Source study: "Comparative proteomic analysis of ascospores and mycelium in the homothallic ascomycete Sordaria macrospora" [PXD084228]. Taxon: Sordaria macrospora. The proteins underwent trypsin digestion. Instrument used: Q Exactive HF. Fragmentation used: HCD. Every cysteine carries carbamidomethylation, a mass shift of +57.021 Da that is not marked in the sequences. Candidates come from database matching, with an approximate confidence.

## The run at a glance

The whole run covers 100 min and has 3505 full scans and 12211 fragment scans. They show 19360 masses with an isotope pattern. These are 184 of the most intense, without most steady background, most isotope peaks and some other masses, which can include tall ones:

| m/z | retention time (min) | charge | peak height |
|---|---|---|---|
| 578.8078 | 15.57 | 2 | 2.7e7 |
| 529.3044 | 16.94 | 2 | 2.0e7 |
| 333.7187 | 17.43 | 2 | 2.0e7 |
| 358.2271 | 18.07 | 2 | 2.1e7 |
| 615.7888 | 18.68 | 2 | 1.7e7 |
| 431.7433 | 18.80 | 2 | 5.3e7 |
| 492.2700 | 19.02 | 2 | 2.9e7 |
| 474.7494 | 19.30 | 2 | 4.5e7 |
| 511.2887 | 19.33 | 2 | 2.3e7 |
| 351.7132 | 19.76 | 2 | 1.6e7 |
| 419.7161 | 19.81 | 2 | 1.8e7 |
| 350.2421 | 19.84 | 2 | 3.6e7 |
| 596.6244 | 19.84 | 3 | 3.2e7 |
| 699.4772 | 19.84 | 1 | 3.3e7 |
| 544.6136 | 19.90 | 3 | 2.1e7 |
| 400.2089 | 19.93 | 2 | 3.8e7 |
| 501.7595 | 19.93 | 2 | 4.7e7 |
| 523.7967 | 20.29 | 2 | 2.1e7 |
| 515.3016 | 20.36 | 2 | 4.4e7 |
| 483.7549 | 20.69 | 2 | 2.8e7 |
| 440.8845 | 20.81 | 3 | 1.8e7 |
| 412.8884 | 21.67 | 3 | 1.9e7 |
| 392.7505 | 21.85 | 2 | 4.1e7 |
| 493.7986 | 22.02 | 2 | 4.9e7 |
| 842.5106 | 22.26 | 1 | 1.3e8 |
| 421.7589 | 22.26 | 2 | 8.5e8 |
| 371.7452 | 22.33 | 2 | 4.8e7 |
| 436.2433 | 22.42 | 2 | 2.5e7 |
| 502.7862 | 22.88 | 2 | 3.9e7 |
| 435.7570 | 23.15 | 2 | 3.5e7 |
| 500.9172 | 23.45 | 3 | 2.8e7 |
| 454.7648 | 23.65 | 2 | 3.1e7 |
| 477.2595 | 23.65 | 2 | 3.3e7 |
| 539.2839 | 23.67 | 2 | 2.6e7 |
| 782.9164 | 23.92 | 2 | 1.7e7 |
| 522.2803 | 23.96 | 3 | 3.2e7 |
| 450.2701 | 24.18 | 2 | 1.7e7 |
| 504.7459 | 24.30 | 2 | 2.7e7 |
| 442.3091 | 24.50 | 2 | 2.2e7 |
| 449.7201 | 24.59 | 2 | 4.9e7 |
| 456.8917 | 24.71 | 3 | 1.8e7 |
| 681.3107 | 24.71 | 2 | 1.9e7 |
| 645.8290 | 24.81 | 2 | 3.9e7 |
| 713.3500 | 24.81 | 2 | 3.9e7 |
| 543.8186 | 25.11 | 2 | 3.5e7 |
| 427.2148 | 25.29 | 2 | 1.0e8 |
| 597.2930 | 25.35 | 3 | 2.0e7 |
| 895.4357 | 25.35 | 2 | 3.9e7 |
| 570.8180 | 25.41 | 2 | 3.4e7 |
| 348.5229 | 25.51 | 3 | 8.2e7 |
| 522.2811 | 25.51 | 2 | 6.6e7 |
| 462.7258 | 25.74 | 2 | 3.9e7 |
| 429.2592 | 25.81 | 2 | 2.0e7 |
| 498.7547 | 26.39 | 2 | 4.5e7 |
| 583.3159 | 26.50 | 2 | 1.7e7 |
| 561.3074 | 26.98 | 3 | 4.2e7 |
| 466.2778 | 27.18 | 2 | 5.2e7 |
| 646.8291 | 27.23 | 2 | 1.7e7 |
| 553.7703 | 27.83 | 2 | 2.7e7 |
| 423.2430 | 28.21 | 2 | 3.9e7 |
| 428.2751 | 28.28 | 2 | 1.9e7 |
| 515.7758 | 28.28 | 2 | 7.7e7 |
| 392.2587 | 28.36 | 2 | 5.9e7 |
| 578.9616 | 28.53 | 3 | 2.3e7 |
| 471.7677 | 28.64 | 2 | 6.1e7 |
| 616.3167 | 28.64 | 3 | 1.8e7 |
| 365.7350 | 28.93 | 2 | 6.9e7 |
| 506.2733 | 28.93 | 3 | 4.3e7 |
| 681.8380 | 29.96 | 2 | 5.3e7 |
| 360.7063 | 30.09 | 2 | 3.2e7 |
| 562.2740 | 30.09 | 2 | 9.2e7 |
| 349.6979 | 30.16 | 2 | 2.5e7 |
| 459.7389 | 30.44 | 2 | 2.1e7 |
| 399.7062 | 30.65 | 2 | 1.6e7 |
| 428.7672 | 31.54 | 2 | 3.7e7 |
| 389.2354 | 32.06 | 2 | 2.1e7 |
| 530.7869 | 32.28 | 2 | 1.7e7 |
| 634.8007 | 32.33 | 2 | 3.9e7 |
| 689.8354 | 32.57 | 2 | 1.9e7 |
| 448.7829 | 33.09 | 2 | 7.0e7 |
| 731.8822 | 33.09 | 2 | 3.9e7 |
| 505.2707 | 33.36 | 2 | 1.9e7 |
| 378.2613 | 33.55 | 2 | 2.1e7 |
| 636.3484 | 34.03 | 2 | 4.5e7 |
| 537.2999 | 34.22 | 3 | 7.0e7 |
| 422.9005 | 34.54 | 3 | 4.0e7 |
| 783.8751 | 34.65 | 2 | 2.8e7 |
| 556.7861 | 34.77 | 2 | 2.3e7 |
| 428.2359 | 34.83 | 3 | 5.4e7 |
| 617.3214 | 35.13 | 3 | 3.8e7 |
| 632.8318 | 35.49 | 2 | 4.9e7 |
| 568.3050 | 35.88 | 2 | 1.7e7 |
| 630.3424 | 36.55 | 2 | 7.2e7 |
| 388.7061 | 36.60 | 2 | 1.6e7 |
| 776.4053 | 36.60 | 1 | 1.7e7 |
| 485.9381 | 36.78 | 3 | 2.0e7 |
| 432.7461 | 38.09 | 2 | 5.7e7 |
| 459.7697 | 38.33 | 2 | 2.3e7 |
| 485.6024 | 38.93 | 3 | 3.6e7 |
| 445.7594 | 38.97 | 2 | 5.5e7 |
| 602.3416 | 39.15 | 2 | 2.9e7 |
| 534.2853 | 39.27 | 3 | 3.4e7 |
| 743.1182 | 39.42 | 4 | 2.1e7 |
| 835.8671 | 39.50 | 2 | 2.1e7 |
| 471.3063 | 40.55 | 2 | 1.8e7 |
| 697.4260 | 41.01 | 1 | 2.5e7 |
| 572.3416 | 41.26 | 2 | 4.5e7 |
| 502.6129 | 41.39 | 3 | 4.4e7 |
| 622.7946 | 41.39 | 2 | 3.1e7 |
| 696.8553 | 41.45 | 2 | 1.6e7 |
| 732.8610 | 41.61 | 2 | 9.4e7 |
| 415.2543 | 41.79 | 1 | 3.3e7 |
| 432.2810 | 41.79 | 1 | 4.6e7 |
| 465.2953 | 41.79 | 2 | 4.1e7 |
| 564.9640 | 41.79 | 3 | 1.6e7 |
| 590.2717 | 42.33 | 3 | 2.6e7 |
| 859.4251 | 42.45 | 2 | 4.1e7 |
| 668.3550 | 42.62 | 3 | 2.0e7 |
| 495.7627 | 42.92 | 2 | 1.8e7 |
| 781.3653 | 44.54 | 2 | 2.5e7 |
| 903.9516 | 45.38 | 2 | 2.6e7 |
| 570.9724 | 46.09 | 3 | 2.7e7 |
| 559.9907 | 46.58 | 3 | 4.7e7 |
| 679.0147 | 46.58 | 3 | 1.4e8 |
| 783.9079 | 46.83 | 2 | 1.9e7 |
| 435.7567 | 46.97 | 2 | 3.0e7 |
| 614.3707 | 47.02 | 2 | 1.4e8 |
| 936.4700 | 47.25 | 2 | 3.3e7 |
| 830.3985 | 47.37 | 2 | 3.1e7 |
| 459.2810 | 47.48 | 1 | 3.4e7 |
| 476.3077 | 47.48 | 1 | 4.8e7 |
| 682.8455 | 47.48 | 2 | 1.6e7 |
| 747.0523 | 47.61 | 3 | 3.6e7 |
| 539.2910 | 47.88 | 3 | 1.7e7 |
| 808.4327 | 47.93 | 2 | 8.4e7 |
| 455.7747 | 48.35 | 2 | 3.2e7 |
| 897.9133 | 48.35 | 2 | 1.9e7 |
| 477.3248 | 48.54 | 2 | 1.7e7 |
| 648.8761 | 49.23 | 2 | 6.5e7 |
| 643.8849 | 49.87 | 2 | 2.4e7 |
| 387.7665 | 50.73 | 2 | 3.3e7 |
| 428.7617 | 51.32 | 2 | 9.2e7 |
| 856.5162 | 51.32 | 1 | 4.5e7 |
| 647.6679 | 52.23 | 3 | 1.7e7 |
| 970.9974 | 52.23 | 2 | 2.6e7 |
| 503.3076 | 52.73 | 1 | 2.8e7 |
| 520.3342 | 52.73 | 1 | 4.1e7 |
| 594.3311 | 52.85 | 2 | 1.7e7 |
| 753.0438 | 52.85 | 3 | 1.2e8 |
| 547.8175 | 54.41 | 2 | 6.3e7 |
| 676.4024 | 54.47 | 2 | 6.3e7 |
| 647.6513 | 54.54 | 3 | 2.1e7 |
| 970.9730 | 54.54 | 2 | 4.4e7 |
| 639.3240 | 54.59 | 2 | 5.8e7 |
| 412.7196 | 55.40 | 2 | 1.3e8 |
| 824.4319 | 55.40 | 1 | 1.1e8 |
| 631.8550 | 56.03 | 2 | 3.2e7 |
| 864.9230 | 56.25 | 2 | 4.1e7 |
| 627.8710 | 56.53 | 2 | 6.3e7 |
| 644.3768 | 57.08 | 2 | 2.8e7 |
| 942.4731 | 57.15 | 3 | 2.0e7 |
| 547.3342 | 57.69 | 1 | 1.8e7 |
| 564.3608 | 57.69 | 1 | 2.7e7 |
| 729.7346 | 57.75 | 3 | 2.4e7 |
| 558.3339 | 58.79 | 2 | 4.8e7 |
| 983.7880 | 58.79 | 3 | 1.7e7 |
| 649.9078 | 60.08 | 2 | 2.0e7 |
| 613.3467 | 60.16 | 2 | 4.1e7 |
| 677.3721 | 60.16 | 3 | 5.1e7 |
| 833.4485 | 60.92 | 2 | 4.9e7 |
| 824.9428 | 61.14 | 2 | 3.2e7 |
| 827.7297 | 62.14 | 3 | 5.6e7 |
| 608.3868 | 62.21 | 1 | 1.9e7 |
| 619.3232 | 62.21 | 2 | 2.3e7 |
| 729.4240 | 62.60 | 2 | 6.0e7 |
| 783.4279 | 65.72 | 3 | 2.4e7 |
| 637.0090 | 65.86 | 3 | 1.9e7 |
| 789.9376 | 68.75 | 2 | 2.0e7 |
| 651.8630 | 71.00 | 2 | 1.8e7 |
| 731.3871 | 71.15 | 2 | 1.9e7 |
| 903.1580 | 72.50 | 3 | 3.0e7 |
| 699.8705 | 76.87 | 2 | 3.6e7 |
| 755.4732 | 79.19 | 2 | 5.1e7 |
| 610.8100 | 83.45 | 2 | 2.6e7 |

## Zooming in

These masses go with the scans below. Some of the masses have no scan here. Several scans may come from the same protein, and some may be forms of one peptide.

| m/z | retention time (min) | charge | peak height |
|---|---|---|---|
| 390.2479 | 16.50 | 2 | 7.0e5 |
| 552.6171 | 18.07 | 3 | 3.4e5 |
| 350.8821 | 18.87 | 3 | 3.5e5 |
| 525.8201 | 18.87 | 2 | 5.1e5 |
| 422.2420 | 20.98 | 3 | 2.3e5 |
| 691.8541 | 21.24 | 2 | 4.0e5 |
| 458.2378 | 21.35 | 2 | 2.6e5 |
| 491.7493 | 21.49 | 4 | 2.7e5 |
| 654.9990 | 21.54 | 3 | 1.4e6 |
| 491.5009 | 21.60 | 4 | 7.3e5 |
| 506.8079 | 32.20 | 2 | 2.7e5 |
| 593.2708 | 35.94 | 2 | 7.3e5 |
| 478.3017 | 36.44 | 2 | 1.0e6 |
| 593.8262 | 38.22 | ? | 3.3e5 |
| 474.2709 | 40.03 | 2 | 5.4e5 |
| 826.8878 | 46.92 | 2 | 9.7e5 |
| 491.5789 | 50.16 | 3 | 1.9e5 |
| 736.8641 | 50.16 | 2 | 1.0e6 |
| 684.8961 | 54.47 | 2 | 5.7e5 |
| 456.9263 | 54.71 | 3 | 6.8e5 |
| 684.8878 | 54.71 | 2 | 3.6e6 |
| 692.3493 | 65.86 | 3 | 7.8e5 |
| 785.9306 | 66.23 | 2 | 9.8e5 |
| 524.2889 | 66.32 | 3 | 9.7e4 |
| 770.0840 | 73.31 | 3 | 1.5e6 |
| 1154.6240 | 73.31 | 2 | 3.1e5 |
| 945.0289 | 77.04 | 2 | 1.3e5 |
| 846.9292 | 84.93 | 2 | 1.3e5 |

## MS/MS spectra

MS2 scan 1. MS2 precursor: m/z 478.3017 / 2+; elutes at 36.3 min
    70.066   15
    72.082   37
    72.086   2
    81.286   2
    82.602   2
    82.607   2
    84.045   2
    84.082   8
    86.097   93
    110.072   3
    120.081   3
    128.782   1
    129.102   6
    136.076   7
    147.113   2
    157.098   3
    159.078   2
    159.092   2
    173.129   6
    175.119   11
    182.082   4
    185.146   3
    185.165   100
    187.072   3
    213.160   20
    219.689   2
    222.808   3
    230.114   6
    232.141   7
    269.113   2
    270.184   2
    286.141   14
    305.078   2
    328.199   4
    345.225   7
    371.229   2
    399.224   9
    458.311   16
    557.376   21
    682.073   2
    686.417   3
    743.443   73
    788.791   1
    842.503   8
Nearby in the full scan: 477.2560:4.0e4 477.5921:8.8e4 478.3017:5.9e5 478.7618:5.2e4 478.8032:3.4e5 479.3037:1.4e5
Fragment matches: 72.082 V immonium; 84.045 E-H2O immonium; 86.097 L/I immonium; 129.102 internal VG-CO; 157.098 internal VG; 159.078 internal GE-CO; 175.119 y1; 185.165 a2; 187.072 internal GE; 213.160 b2; 232.141 y2; 270.184 b3; 286.141 internal VGE; 328.199 y3-NH3; 345.225 y3; 371.229 a4; 399.224 b4; 458.311 y4; 557.376 y5; 686.417 y6; 743.443 y7; 842.503 y8
ID: LVGEVLIGR - 99%
Source protein: Phospholipase/carboxylesterase/thioesterase domain-containing protein (SMACR_08347, A0A8S8ZPJ5)

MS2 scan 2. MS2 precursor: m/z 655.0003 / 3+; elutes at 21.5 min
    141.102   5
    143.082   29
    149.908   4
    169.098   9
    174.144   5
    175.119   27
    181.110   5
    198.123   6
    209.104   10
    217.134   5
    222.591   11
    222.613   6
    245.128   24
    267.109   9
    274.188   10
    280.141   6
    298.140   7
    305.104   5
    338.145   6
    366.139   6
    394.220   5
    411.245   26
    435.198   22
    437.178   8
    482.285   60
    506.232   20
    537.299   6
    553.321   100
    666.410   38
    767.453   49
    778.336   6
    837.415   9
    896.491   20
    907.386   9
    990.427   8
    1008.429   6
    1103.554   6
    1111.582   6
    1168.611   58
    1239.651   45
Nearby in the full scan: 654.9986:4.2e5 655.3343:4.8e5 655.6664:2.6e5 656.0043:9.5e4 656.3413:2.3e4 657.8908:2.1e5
Fragment matches: 141.102 internal PA-CO; 143.082 b2; 169.098 internal PA; 175.119 y1; 181.110 internal HA-CO; 209.104 internal HA; 217.134 internal FP-CO; 245.128 internal FP; 267.109 internal EH; 274.188 y2; 280.141 internal AAH; 298.140 internal PAE; 338.145 internal AEH; 394.220 y3-NH3; 411.245 y3; 435.198 internal PAEH; 482.285 y4; 506.232 internal PAEHA; 553.321 y5; 666.410 y6; 767.453 y7; 837.415 y16++; 896.491 y8; 1111.582 y10; 1168.611 y11; 1239.651 y12
ID: AAFPAEHAGSQETLAAHVR - 99%
Source protein: Enolase-phosphatase E1 (UTR4, A0A8S8ZP40)

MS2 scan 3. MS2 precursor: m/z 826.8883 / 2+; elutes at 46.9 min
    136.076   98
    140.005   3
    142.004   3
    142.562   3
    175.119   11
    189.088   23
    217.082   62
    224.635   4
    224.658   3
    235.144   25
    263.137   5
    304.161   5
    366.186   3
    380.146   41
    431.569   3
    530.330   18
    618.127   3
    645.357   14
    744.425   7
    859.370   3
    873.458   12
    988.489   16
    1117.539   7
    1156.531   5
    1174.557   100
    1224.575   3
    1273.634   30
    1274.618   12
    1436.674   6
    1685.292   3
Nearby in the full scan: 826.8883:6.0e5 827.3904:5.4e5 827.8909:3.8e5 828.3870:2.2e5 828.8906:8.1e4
Fragment matches: 136.076 Y immonium; 175.119 y1; 189.088 a2; 217.082 b2; 235.144 internal YV-CO; 263.137 internal YV; 304.161 y2; 380.146 b3; 530.330 y4; 645.357 y5; 744.425 y6; 873.458 y7; 988.489 y8; 1117.539 y9; 1174.557 y10; 1273.634 y11; 1436.674 y12
ID: SEYVGEDEVDLIER - 99%
Source protein: Phospholipase/carboxylesterase/thioesterase domain-containing protein (SMACR_08347, A0A8S8ZPJ5)

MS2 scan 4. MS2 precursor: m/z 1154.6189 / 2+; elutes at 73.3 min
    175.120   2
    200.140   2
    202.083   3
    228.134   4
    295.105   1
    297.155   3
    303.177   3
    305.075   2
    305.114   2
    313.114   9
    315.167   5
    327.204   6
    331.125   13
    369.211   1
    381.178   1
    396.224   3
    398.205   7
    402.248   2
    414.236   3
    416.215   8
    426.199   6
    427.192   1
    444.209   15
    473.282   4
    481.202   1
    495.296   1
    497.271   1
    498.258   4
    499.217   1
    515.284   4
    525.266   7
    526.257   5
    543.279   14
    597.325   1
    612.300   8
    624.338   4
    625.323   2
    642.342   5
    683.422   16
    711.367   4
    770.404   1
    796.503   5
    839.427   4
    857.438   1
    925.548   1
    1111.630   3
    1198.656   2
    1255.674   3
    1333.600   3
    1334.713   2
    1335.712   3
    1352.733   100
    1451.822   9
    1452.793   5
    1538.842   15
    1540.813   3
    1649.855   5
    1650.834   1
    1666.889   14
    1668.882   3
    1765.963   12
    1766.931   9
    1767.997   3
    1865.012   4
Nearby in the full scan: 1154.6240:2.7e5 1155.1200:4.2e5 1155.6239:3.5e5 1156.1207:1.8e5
Fragment matches: 175.120 y1; 200.140 internal NI-CO; 202.083 internal SN; 228.134 internal NI; 297.155 internal SNI-H2O; 303.177 y2; 313.114 b3-H2O; 315.167 internal SNI; 327.204 internal NIV; 331.125 b3; 402.248 y3; 414.236 internal SNIV; 416.215 a4; 426.199 b4-H2O; 444.209 b4; 473.282 y4; 515.284 a5; 525.266 b5-H2O; 526.257 b5-NH3; 543.279 b5; 624.338 b6-H2O; 625.323 b6-NH3; 642.342 b6; 683.422 y6; 770.404 b7; 796.503 y7; 839.427 b8-H2O; 857.438 b8; 925.548 y8; 1111.630 y9; 1198.656 y10; 1255.674 y11; 1334.713 y12-H2O; 1335.712 y12-NH3; 1352.733 y12; 1451.822 y13; 1538.842 y14; 1649.855 y15-NH3; 1666.889 y15; 1765.963 y16; 1865.012 y17
ID: ESNIVVQSVPGSWELPIAVQR - 99%
Source protein: 6,7-dimethyl-8-ribityllumazine synthase (SMACR_04237, A0A8S8ZM58)

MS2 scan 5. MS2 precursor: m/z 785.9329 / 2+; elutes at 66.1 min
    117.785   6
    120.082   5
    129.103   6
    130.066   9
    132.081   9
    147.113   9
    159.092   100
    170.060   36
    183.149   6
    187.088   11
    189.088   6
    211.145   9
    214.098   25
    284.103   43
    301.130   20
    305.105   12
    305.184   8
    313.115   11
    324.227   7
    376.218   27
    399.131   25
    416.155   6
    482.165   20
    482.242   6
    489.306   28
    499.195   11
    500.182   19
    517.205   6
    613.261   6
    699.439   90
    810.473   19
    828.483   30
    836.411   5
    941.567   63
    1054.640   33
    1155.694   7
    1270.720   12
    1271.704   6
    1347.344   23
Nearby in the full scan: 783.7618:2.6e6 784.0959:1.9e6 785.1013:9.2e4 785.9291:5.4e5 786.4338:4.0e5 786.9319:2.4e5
Fragment matches: 129.103 y1-H2O; 147.113 y1; 159.092 W immonium; 183.149 internal PL-CO; 211.145 internal PL; 284.103 b2-NH3; 301.130 b2; 305.184 y3; 324.227 internal PLL; 376.218 y4; 399.131 b3-NH3; 416.155 b3; 489.306 y5; 499.195 b4-H2O; 500.182 b4-NH3; 517.205 b4; 613.261 b5-NH3; 699.439 y7; 810.473 y8-H2O; 828.483 y8; 941.567 y9; 1054.640 y10; 1155.694 y11; 1270.720 y12
ID: WNDTIIEPLLAGTK - 99%
Source protein: 6,7-dimethyl-8-ribityllumazine synthase (SMACR_04237, A0A8S8ZM58)

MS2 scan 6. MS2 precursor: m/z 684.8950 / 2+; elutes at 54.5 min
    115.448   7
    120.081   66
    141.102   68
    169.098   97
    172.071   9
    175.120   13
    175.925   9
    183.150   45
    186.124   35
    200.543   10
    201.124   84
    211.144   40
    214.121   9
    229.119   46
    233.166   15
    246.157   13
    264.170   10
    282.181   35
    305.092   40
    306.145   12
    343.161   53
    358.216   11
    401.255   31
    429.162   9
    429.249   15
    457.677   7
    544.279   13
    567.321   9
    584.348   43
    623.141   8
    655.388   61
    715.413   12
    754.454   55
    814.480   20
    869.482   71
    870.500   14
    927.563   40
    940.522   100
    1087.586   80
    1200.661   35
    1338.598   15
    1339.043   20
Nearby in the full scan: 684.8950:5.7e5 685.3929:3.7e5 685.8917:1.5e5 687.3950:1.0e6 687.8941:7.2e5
Fragment matches: 120.081 F immonium; 141.102 a2; 169.098 b2; 175.120 y1; 183.150 internal PL-CO; 211.144 internal PL; 246.157 y2; 264.170 b3-H2O; 282.181 b3; 401.255 a4; 429.249 b4; 544.279 internal PLFAD; 567.321 y5-NH3; 584.348 y5; 655.388 y6; 754.454 y7; 869.482 y8; 940.522 y9; 1087.586 y10; 1200.661 y11
ID: APLFADVAPQLAR - 90%
Source protein: Enolase-phosphatase E1 (UTR4, A0A8S8ZP40)

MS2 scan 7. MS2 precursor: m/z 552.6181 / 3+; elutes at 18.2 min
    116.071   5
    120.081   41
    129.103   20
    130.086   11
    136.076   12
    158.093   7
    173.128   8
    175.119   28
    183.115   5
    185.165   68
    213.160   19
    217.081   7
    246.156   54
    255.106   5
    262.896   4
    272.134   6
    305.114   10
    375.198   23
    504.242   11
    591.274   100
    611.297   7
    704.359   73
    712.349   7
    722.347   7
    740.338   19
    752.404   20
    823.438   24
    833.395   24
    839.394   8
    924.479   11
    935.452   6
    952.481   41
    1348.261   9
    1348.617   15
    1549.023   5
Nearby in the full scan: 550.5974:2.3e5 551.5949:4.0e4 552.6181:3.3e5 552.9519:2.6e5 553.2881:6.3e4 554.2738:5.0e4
Fragment matches: 158.093 y1-NH3; 175.119 y1; 185.165 a2; 213.160 b2; 217.081 internal SE; 246.156 y2; 272.134 internal DR; 375.198 y3; 504.242 y4; 591.274 y5; 704.359 y6; 722.347 y13++; 752.404 b7; 823.438 b8; 833.395 y7; 935.452 b9-NH3; 952.481 b9
ID: IVDRPGNAELSEEAR - 99%
Source protein: Enolase-phosphatase E1 (UTR4, A0A8S8ZP40)

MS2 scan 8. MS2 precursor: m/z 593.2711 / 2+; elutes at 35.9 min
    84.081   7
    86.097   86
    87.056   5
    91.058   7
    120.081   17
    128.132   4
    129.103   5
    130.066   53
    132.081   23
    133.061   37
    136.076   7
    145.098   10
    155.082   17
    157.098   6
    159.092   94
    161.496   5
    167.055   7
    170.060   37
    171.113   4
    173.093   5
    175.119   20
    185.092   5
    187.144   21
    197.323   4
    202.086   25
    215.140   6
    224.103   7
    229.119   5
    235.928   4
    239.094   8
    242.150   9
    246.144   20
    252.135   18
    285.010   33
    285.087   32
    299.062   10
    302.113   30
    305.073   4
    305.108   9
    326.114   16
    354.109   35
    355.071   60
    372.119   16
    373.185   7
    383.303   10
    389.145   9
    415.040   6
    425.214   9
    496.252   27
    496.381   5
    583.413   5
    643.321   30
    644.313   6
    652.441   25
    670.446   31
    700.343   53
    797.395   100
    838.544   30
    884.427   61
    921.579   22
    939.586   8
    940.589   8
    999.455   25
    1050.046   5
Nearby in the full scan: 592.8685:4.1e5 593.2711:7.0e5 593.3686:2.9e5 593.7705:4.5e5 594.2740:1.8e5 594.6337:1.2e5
Fragment matches: 120.081 F immonium; 136.076 Y immonium; 159.092 W immonium; 175.119 y1; 302.113 b2; 373.185 internal PGFA; 389.145 b3; 425.214 y3; 496.252 y4; 643.321 y5; 700.343 y6; 797.395 y7; 884.427 y8; 999.455 y9
ID: WDSPGFASYR - 99%
Source protein: Enolase-phosphatase E1 (UTR4, A0A8S8ZP40)

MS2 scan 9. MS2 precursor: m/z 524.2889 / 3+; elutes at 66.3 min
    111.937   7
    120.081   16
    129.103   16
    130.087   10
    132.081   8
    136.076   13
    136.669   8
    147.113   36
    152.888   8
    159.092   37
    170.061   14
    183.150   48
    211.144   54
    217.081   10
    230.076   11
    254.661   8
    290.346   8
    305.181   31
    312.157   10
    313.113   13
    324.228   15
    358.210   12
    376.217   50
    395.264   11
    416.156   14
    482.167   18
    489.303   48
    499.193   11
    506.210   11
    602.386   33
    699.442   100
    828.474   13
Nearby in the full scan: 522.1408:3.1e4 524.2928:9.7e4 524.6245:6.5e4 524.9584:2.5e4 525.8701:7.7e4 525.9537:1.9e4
Same neutral mass as scan 5, at another charge and at about the same time. Recurring here: scan 5's b3, y1, y3, y4, y5, y7 and y8.
Fragment matches: 129.103 y1-H2O; 130.087 y1-NH3; 147.113 y1; 159.092 W immonium; 183.150 internal PL-CO; 211.144 internal PL; 217.081 internal DT; 230.076 internal ND; 305.181 y3; 324.228 internal PLL; 358.210 y4-H2O; 376.217 y4; 395.264 internal PLLA; 416.156 b3; 489.303 y5; 499.193 b4-H2O; 602.386 y6; 699.442 y7; 828.474 y8
ID: WNDTIIEPLLAGTK - 99%
Source protein: 6,7-dimethyl-8-ribityllumazine synthase (SMACR_04237, A0A8S8ZM58)

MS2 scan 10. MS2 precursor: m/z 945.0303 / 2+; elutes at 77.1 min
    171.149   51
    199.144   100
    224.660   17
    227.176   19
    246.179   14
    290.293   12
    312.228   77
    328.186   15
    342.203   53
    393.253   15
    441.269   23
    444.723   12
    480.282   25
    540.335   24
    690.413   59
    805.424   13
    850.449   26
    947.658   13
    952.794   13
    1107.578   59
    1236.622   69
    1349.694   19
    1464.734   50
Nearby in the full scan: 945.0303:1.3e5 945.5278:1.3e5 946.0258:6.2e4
Fragment matches: 171.149 a2; 199.144 b2; 227.176 internal LL; 246.179 y2; 312.228 b3; 342.203 internal LLD; 393.253 y3; 441.269 internal VLLD; 480.282 y4; 540.335 b5; 690.413 y6; 850.449 y7; 1107.578 y10; 1236.622 y11; 1349.694 y12; 1464.734 y13
ID: VVLLDIEGTVCPISFVK - 99%
Source protein: Enolase-phosphatase E1 (UTR4, A0A8S8ZP40)

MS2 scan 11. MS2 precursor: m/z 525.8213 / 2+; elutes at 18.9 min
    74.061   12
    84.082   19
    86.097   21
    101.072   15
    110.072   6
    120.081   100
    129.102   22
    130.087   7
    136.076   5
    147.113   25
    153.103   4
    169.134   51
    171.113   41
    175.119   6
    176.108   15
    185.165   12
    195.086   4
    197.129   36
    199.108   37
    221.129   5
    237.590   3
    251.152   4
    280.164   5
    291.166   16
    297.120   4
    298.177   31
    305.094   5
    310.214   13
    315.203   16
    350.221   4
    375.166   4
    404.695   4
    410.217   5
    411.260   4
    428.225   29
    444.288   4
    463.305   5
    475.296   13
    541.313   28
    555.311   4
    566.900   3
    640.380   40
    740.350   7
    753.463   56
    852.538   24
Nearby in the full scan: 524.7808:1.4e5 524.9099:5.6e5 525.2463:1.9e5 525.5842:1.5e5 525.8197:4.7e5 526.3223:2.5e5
Fragment matches: 74.061 a1; 84.082 K-NH3 immonium; 86.097 L/I immonium; 110.072 H immonium; 129.102 y1-H2O; 130.087 y1-NH3; 147.113 y1; 169.134 internal PV-CO; 171.113 a2; 197.129 internal PV; 199.108 b2; 251.152 internal LH; 280.164 b3-H2O; 291.166 y3; 298.177 b3; 310.214 internal PVL; 350.221 internal VLH; 410.217 y4-H2O; 411.260 b4; 428.225 y4; 463.305 internal LVLH; 475.296 y9++; 541.313 y5; 640.380 y6; 753.463 y7; 852.538 y8
ID: TPVLVLHGSK - 99%
Source protein: Phospholipase/carboxylesterase/thioesterase domain-containing protein (SMACR_08347, A0A8S8ZPJ5)

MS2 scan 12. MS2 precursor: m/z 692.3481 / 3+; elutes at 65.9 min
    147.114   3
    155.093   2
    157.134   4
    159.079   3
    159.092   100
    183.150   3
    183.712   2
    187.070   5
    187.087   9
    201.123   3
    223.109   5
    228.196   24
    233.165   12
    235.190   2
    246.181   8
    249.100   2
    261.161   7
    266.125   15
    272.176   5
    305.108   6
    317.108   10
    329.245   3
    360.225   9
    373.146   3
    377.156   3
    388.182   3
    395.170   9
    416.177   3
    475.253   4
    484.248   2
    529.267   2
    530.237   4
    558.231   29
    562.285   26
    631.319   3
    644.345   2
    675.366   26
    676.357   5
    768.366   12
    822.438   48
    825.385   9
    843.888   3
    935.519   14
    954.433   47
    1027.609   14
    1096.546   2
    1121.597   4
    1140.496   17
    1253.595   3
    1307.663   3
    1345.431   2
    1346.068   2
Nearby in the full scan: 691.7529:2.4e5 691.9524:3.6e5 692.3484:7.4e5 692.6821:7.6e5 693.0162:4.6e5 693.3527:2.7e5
Fragment matches: 147.114 y1; 159.092 W immonium; 187.070 internal GE; 201.123 internal LS; 233.165 internal LF-CO; 246.181 y2; 249.100 b2-NH3; 261.161 internal LF; 266.125 b2; 317.108 internal SDN; 360.225 y3; 377.156 b3-H2O; 395.170 b3; 416.177 internal SDNV; 475.253 y4; 530.237 a4; 558.231 b4; 562.285 y5; 675.366 y6; 768.366 b6; 822.438 y7; 825.385 b7; 935.519 y8; 954.433 b8; 1121.597 y9; 1140.496 b9; 1253.595 b10; 1307.663 y11
ID: HQEYPIGEWLFLSDNVK - 99%
Source protein: Enolase-phosphatase E1 (UTR4, A0A8S8ZP40)

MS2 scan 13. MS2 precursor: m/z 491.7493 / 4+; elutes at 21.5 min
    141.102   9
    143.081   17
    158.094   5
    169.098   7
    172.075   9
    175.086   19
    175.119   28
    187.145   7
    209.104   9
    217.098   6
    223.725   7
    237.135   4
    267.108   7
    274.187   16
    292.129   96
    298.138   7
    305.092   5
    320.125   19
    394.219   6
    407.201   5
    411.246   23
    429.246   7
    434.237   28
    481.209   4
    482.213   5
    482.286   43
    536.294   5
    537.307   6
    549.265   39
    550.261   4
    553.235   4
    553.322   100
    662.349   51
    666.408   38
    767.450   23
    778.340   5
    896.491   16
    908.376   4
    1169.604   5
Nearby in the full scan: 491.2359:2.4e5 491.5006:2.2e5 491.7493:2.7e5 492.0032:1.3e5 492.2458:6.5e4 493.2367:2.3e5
Fragment matches: 141.102 internal PA-CO; 143.081 b2; 158.094 y1-NH3; 169.098 internal PA; 175.119 y1; 209.104 internal HA; 237.135 internal HV; 267.108 internal EH; 274.187 y2; 298.138 internal PAE; 394.219 y3-NH3; 411.246 y3; 482.286 y4; 536.294 y5-NH3; 553.322 y5; 666.408 y6; 767.450 y7; 896.491 y8
ID: AAFPAEHAGSQETLAAHVR at M+1 - 80% / AAFPAEHAGSQ(deam)ETLAAHVR - 20%
The extra dalton could be deamidation or an isotope peak.
Source protein: Enolase-phosphatase E1 (UTR4, A0A8S8ZP40)

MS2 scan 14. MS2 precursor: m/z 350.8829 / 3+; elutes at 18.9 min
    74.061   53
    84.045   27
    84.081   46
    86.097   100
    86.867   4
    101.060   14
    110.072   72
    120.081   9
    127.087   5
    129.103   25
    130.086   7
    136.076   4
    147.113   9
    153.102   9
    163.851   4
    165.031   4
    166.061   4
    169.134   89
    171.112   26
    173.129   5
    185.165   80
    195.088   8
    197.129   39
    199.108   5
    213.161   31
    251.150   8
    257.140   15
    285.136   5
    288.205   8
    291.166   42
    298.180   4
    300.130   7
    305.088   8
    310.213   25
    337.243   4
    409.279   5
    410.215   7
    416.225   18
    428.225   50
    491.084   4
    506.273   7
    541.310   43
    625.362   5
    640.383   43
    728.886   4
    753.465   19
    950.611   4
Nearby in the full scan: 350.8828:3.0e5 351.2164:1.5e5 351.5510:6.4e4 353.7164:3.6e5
The same neutral mass as scan 11, at another charge and at about the same time. Recurring here: that scan's b2, b3, y1, y3, y4, y5, y6 and y7.
Fragment matches: 74.061 y1++; 84.081 K-NH3 immonium; 86.097 L/I immonium; 110.072 H immonium; 129.103 y1-H2O; 130.086 y1-NH3; 147.113 y1; 169.134 internal PV-CO; 171.112 a2; 185.165 internal VL-CO; 195.088 internal HG; 197.129 internal PV; 199.108 b2; 213.161 internal VL; 251.150 internal LH; 291.166 y3; 298.180 b3; 310.213 internal PVL; 409.279 internal PVLV; 410.215 y4-H2O; 428.225 y4; 541.310 y5; 640.383 y6; 753.465 y7
ID: TPVLVLHGSK - 99%
Source protein: Phospholipase/carboxylesterase/thioesterase domain-containing protein (SMACR_08347, A0A8S8ZPJ5)

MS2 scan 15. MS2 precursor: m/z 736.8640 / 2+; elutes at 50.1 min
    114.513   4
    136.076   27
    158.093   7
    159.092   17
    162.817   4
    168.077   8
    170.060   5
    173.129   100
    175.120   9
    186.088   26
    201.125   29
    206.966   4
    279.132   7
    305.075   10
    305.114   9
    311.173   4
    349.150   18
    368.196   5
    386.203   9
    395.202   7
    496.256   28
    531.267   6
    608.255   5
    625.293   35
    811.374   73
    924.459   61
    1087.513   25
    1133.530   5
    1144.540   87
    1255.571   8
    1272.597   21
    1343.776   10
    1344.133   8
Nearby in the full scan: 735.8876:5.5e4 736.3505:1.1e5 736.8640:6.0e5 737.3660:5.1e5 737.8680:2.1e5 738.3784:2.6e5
Fragment matches: 136.076 Y immonium; 158.093 y1-NH3; 159.092 W immonium; 173.129 a2; 175.120 y1; 186.088 internal QG; 201.125 b2; 311.173 b3-H2O; 349.150 internal QGY; 368.196 b4-H2O; 386.203 b4; 395.202 y3; 496.256 y4; 625.293 y5; 811.374 y6; 924.459 y7; 1087.513 y8; 1144.540 y9; 1255.571 y10-NH3; 1272.597 y10
ID: SLQGYLWETGYR - 99%
Source protein: Enolase-phosphatase E1 (UTR4, A0A8S8ZP40)

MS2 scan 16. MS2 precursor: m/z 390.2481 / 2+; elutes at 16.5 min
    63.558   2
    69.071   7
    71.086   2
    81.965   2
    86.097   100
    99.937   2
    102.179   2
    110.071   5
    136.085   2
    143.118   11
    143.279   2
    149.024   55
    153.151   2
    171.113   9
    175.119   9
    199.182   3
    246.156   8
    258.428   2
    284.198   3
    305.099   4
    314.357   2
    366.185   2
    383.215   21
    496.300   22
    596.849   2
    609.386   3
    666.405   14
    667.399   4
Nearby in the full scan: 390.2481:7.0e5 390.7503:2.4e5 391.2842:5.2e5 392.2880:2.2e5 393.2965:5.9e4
Fragment matches: 86.097 L/I immonium; 110.071 H immonium; 143.118 a2; 171.113 b2; 175.119 y1; 246.156 y2; 284.198 b3; 366.185 y3-NH3; 383.215 y3; 496.300 y4; 609.386 y5; 666.405 y6
ID: IGIIHAR - 99%
Source protein: 6,7-dimethyl-8-ribityllumazine synthase (SMACR_04237, A0A8S8ZM58)

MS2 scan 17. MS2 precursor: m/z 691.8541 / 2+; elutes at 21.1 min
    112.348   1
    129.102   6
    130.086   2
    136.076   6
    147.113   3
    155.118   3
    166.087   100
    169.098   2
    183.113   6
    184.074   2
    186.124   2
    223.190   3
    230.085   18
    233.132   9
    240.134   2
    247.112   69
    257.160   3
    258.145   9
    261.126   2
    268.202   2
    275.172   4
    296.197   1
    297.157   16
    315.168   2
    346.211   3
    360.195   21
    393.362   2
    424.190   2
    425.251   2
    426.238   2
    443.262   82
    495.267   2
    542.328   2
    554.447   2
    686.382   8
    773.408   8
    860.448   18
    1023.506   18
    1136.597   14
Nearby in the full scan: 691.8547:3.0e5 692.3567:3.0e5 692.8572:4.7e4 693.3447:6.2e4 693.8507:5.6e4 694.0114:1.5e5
Fragment matches: 129.102 y1-H2O; 130.086 y1-NH3; 136.076 Y immonium; 147.113 y1; 169.098 internal PA; 183.113 b2-CH4SO; 233.132 internal M(ox)I-CO; 247.112 b2; 257.160 y2-H2O; 258.145 y2-NH3; 261.126 internal M(ox)I; 275.172 y2; 296.197 b3-CH4SO; 297.157 internal PAQ; 346.211 y3; 360.195 b3; 424.190 internal M(ox)IY; 425.251 y4-H2O; 426.238 y4-NH3; 443.262 y4; 542.328 y5; 686.382 y7; 773.408 y8; 860.448 y9; 1023.506 y10; 1136.597 y11
ID: VM(ox)IYSSGSVPAQK - 99%
Source protein: Enolase-phosphatase E1 (UTR4, A0A8S8ZP40)

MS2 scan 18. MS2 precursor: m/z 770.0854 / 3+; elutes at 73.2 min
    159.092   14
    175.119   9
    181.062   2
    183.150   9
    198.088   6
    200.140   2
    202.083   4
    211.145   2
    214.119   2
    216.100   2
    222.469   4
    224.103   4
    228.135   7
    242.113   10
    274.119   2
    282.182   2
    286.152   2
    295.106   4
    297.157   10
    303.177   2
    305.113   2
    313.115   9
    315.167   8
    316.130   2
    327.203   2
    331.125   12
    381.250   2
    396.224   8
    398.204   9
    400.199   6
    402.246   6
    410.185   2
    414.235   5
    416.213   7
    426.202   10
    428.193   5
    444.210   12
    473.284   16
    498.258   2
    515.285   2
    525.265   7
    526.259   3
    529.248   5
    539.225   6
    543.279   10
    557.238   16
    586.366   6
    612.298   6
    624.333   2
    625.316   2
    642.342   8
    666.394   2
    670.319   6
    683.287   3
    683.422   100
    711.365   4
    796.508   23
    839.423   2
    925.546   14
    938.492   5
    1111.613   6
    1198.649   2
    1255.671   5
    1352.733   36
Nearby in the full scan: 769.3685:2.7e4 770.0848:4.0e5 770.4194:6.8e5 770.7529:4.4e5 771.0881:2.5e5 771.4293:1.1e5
The same neutral mass as scan 4, at another charge and at about the same time. Shared peaks include that scan's y4, y6, y7, y8, y9, y10, y11 and y12.
Fragment matches: 159.092 W immonium; 175.119 y1; 183.150 internal LP-CO; 198.088 internal QS-H2O; 200.140 internal NI-CO; 202.083 internal SN; 211.145 internal LP; 216.100 internal QS; 224.103 internal PGS-H2O; 228.135 internal NI; 242.113 internal PGS; 274.119 internal SW; 282.182 internal PIA; 286.152 y2-NH3; 297.157 internal SNI-H2O; 303.177 y2; 313.115 b3-H2O; 315.167 internal SNI; 316.130 internal WE; 327.203 internal NIV; 331.125 b3; 381.250 internal PIAV; 402.246 y3; 414.235 internal SNIV; 416.213 a4; 426.202 b4-H2O; 428.193 internal PGSW; 444.210 b4; 473.284 y4; 515.285 a5; 525.265 b5-H2O; 526.259 b5-NH3; 543.279 b5; 557.238 internal PGSWE; 586.366 y5; 624.333 b6-H2O; 625.316 b6-NH3; 642.342 b6; 666.394 y6-NH3; 670.319 internal PGSWEL; 683.422 y6; 796.508 y7; 839.423 b8-H2O; 925.546 y8; 938.492 b9-H2O; 1111.613 y9; 1198.649 y10; 1255.671 y11; 1352.733 y12
ID: ESNIVVQSVPGSWELPIAVQR - 99%
Source protein: 6,7-dimethyl-8-ribityllumazine synthase (SMACR_04237, A0A8S8ZM58)

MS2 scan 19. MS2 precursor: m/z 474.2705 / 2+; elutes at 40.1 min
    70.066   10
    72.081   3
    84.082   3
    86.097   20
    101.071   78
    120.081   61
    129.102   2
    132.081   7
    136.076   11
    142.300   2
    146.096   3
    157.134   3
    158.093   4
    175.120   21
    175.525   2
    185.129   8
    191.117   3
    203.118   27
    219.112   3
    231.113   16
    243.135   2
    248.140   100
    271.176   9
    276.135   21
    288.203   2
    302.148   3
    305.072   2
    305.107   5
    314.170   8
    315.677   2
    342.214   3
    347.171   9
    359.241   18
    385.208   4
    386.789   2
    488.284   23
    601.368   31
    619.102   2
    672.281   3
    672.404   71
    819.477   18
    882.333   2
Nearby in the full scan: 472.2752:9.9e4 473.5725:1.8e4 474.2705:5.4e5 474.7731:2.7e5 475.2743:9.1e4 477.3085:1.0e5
Fragment matches: none
ID: unknown

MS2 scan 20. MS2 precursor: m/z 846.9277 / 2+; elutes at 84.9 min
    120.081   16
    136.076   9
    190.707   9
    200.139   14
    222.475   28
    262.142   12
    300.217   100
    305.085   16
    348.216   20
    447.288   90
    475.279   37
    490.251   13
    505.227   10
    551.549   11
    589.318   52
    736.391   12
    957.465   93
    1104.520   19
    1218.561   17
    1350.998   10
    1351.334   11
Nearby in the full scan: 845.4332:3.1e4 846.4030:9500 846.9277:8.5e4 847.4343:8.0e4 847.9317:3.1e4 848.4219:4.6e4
Fragment matches: none
ID: unknown

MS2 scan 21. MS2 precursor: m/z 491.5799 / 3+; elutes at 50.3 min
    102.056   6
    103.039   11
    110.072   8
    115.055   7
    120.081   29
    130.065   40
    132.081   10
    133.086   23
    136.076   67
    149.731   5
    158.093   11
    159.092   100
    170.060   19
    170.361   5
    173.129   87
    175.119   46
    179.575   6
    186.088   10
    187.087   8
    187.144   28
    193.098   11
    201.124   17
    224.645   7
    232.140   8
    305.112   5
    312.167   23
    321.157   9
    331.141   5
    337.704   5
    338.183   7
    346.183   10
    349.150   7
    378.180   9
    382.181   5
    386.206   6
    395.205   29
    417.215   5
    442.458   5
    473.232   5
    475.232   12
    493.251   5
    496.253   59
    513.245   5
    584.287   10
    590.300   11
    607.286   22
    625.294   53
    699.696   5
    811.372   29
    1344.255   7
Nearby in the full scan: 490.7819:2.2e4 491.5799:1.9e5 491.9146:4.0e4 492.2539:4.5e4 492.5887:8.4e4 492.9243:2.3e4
Same neutral mass as scan 15, in a different charge state and at about the same time. Shared peaks include scan 15's b2, b4, y1, y3, y4, y5 and y6.
Fragment matches: 102.056 E immonium; 136.076 Y immonium; 158.093 y1-NH3; 159.092 W immonium; 173.129 a2; 175.119 y1; 186.088 internal QG; 201.124 b2; 321.157 y2-NH3; 338.183 y2; 349.150 internal QGY; 378.180 y3-NH3; 386.206 b4; 395.205 y3; 496.253 y4; 607.286 y5-H2O; 625.294 y5; 811.372 y6
ID: SLQGYLWETGYR - 99%
Source protein: Enolase-phosphatase E1 (UTR4, A0A8S8ZP40)

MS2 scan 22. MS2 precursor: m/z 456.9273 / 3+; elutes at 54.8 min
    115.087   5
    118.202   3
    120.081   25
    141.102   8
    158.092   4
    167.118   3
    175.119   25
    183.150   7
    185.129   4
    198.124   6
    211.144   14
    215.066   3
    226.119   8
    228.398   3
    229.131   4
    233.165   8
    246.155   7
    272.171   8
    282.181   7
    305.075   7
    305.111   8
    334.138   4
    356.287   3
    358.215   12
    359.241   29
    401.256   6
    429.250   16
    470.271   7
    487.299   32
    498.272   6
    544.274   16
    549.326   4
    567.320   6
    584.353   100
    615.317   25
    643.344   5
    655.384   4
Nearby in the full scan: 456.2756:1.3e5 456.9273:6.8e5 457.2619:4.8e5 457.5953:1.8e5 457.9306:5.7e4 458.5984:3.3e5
The same neutral mass as scan 6, at another charge and at about the same time. The peaks in common include that scan's b3, b4, y1, y2, y5 and y6.
Fragment matches: 120.081 F immonium; 141.102 a2; 158.092 y1-NH3; 175.119 y1; 183.150 internal PL-CO; 185.129 internal LA; 198.124 internal PQ-CO; 211.144 internal PL; 226.119 internal PQ; 229.131 y2-NH3; 246.155 y2; 282.181 b3; 334.138 internal FAD; 358.215 internal PLF; 359.241 y3; 401.256 a4; 429.250 b4; 470.271 y4-NH3; 487.299 y4; 544.274 internal PLFAD; 567.320 y5-NH3; 584.353 y5; 615.317 b6; 643.344 internal PLFADV; 655.384 y6
ID: APLFADVAPQLAR - 99%
Source protein: Enolase-phosphatase E1 (UTR4, A0A8S8ZP40)

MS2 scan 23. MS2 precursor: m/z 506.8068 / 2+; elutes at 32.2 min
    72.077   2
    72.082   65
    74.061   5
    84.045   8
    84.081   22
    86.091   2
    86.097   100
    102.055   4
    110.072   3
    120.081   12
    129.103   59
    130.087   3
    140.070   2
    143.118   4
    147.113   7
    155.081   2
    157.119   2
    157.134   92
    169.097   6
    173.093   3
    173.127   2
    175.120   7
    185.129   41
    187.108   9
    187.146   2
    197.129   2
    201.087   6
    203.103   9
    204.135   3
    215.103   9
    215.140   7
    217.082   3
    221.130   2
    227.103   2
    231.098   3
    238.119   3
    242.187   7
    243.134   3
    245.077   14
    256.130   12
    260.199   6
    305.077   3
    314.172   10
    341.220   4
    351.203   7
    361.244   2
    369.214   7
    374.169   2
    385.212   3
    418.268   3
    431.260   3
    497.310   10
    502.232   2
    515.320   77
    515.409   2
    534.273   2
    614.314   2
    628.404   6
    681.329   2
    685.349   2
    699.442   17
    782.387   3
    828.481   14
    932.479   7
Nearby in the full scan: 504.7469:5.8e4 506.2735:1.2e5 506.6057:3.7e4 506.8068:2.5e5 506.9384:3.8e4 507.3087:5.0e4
Fragment matches: 74.061 T immonium; 84.045 E-H2O immonium; 84.081 K-NH3 immonium; 86.097 L/I immonium; 102.055 E immonium; 129.103 y1-H2O; 130.087 y1-NH3; 147.113 y1; 155.081 internal PG; 157.134 a2; 173.093 internal EA-CO; 185.129 b2; 187.146 internal TL-CO; 197.129 internal TL-H2O; 201.087 internal EA; 215.140 internal TL; 238.119 internal PGT-H2O; 242.187 y2-H2O; 243.134 internal LE; 256.130 internal PGT; 260.199 y2; 314.172 b3; 341.220 y7-H2O++; 361.244 y3; 369.214 internal LPGT; 385.212 b4; 418.268 y4; 497.310 y5-H2O; 515.320 y5; 628.404 y6; 699.442 y7; 828.481 y8
ID: ALEALPGTLK - 99%
Source protein: Enolase-phosphatase E1 (UTR4, A0A8S8ZP40)

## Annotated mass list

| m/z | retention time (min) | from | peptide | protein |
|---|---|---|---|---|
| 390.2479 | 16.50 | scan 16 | IGIIHAR | 6,7-dimethyl-8-ribityllumazine synthase (A0A8S8ZM58) |
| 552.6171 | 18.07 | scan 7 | IVDRPGNAELSEEAR | UTR4 |
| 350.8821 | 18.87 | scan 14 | TPVLVLHGSK | Phospholipase/carboxylesterase/thioesterase domain-containing protein (A0A8S8ZPJ5) |
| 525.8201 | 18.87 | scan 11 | TPVLVLHGSK | Phospholipase/carboxylesterase/thioesterase domain-containing protein (A0A8S8ZPJ5) |
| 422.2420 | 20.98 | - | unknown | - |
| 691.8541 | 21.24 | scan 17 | VM(ox)IYSSGSVPAQK | UTR4 |
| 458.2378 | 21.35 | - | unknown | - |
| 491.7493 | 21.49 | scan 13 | AAFPAEHAGSQETLAAHVR at M+1 (uncertain) | UTR4 |
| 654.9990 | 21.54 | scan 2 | AAFPAEHAGSQETLAAHVR | UTR4 |
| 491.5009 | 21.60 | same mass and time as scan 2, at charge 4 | AAFPAEHAGSQETLAAHVR | UTR4 |
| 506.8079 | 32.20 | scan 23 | ALEALPGTLK | UTR4 |
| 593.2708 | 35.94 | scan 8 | WDSPGFASYR | UTR4 |
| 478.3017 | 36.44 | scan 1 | LVGEVLIGR | Phospholipase/carboxylesterase/thioesterase domain-containing protein (A0A8S8ZPJ5) |
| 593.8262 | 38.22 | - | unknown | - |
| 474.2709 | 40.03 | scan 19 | unknown | - |
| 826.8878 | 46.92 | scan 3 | SEYVGEDEVDLIER | Phospholipase/carboxylesterase/thioesterase domain-containing protein (A0A8S8ZPJ5) |
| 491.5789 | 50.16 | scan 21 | SLQGYLWETGYR | UTR4 |
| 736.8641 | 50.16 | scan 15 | SLQGYLWETGYR | UTR4 |
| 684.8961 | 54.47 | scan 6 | APLFADVAPQLAR | UTR4 |
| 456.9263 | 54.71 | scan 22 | APLFADVAPQLAR | UTR4 |
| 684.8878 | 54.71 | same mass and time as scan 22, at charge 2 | APLFADVAPQLAR | UTR4 |
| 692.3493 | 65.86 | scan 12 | HQEYPIGEWLFLSDNVK | UTR4 |
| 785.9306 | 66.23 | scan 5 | WNDTIIEPLLAGTK | 6,7-dimethyl-8-ribityllumazine synthase (A0A8S8ZM58) |
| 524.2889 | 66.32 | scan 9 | WNDTIIEPLLAGTK | 6,7-dimethyl-8-ribityllumazine synthase (A0A8S8ZM58) |
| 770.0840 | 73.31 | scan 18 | ESNIVVQSVPGSWELPIAVQR | 6,7-dimethyl-8-ribityllumazine synthase (A0A8S8ZM58) |
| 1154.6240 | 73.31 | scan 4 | ESNIVVQSVPGSWELPIAVQR | 6,7-dimethyl-8-ribityllumazine synthase (A0A8S8ZM58) |
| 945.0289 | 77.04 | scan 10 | VVLLDIEGTVCPISFVK | UTR4 |
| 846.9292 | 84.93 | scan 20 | unknown | - |

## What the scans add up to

- Scans 1, 3, 11 and 14: 3 peptides of Phospholipase/carboxylesterase/thioesterase domain-containing protein (SMACR_08347, A0A8S8ZPJ5). These scans cover residues 122-130 and 220-243 of its 283 residues.
- Scans 2, 6, 7, 8, 10, 12, 13, 15, 17, 21, 22 and 23: 9 peptides of Enolase-phosphatase E1 (UTR4, A0A8S8ZP40). These scans cover residues 6-22, 29-38, 41-69, 83-94, 100-112, 121-133, 175-191 and 205-219 of its 234 residues.
- Scans 4, 5, 9, 16 and 18: 3 peptides of 6,7-dimethyl-8-ribityllumazine synthase (SMACR_04237, A0A8S8ZM58). These scans cover residues 19-39 and 49-69 of its 203 residues.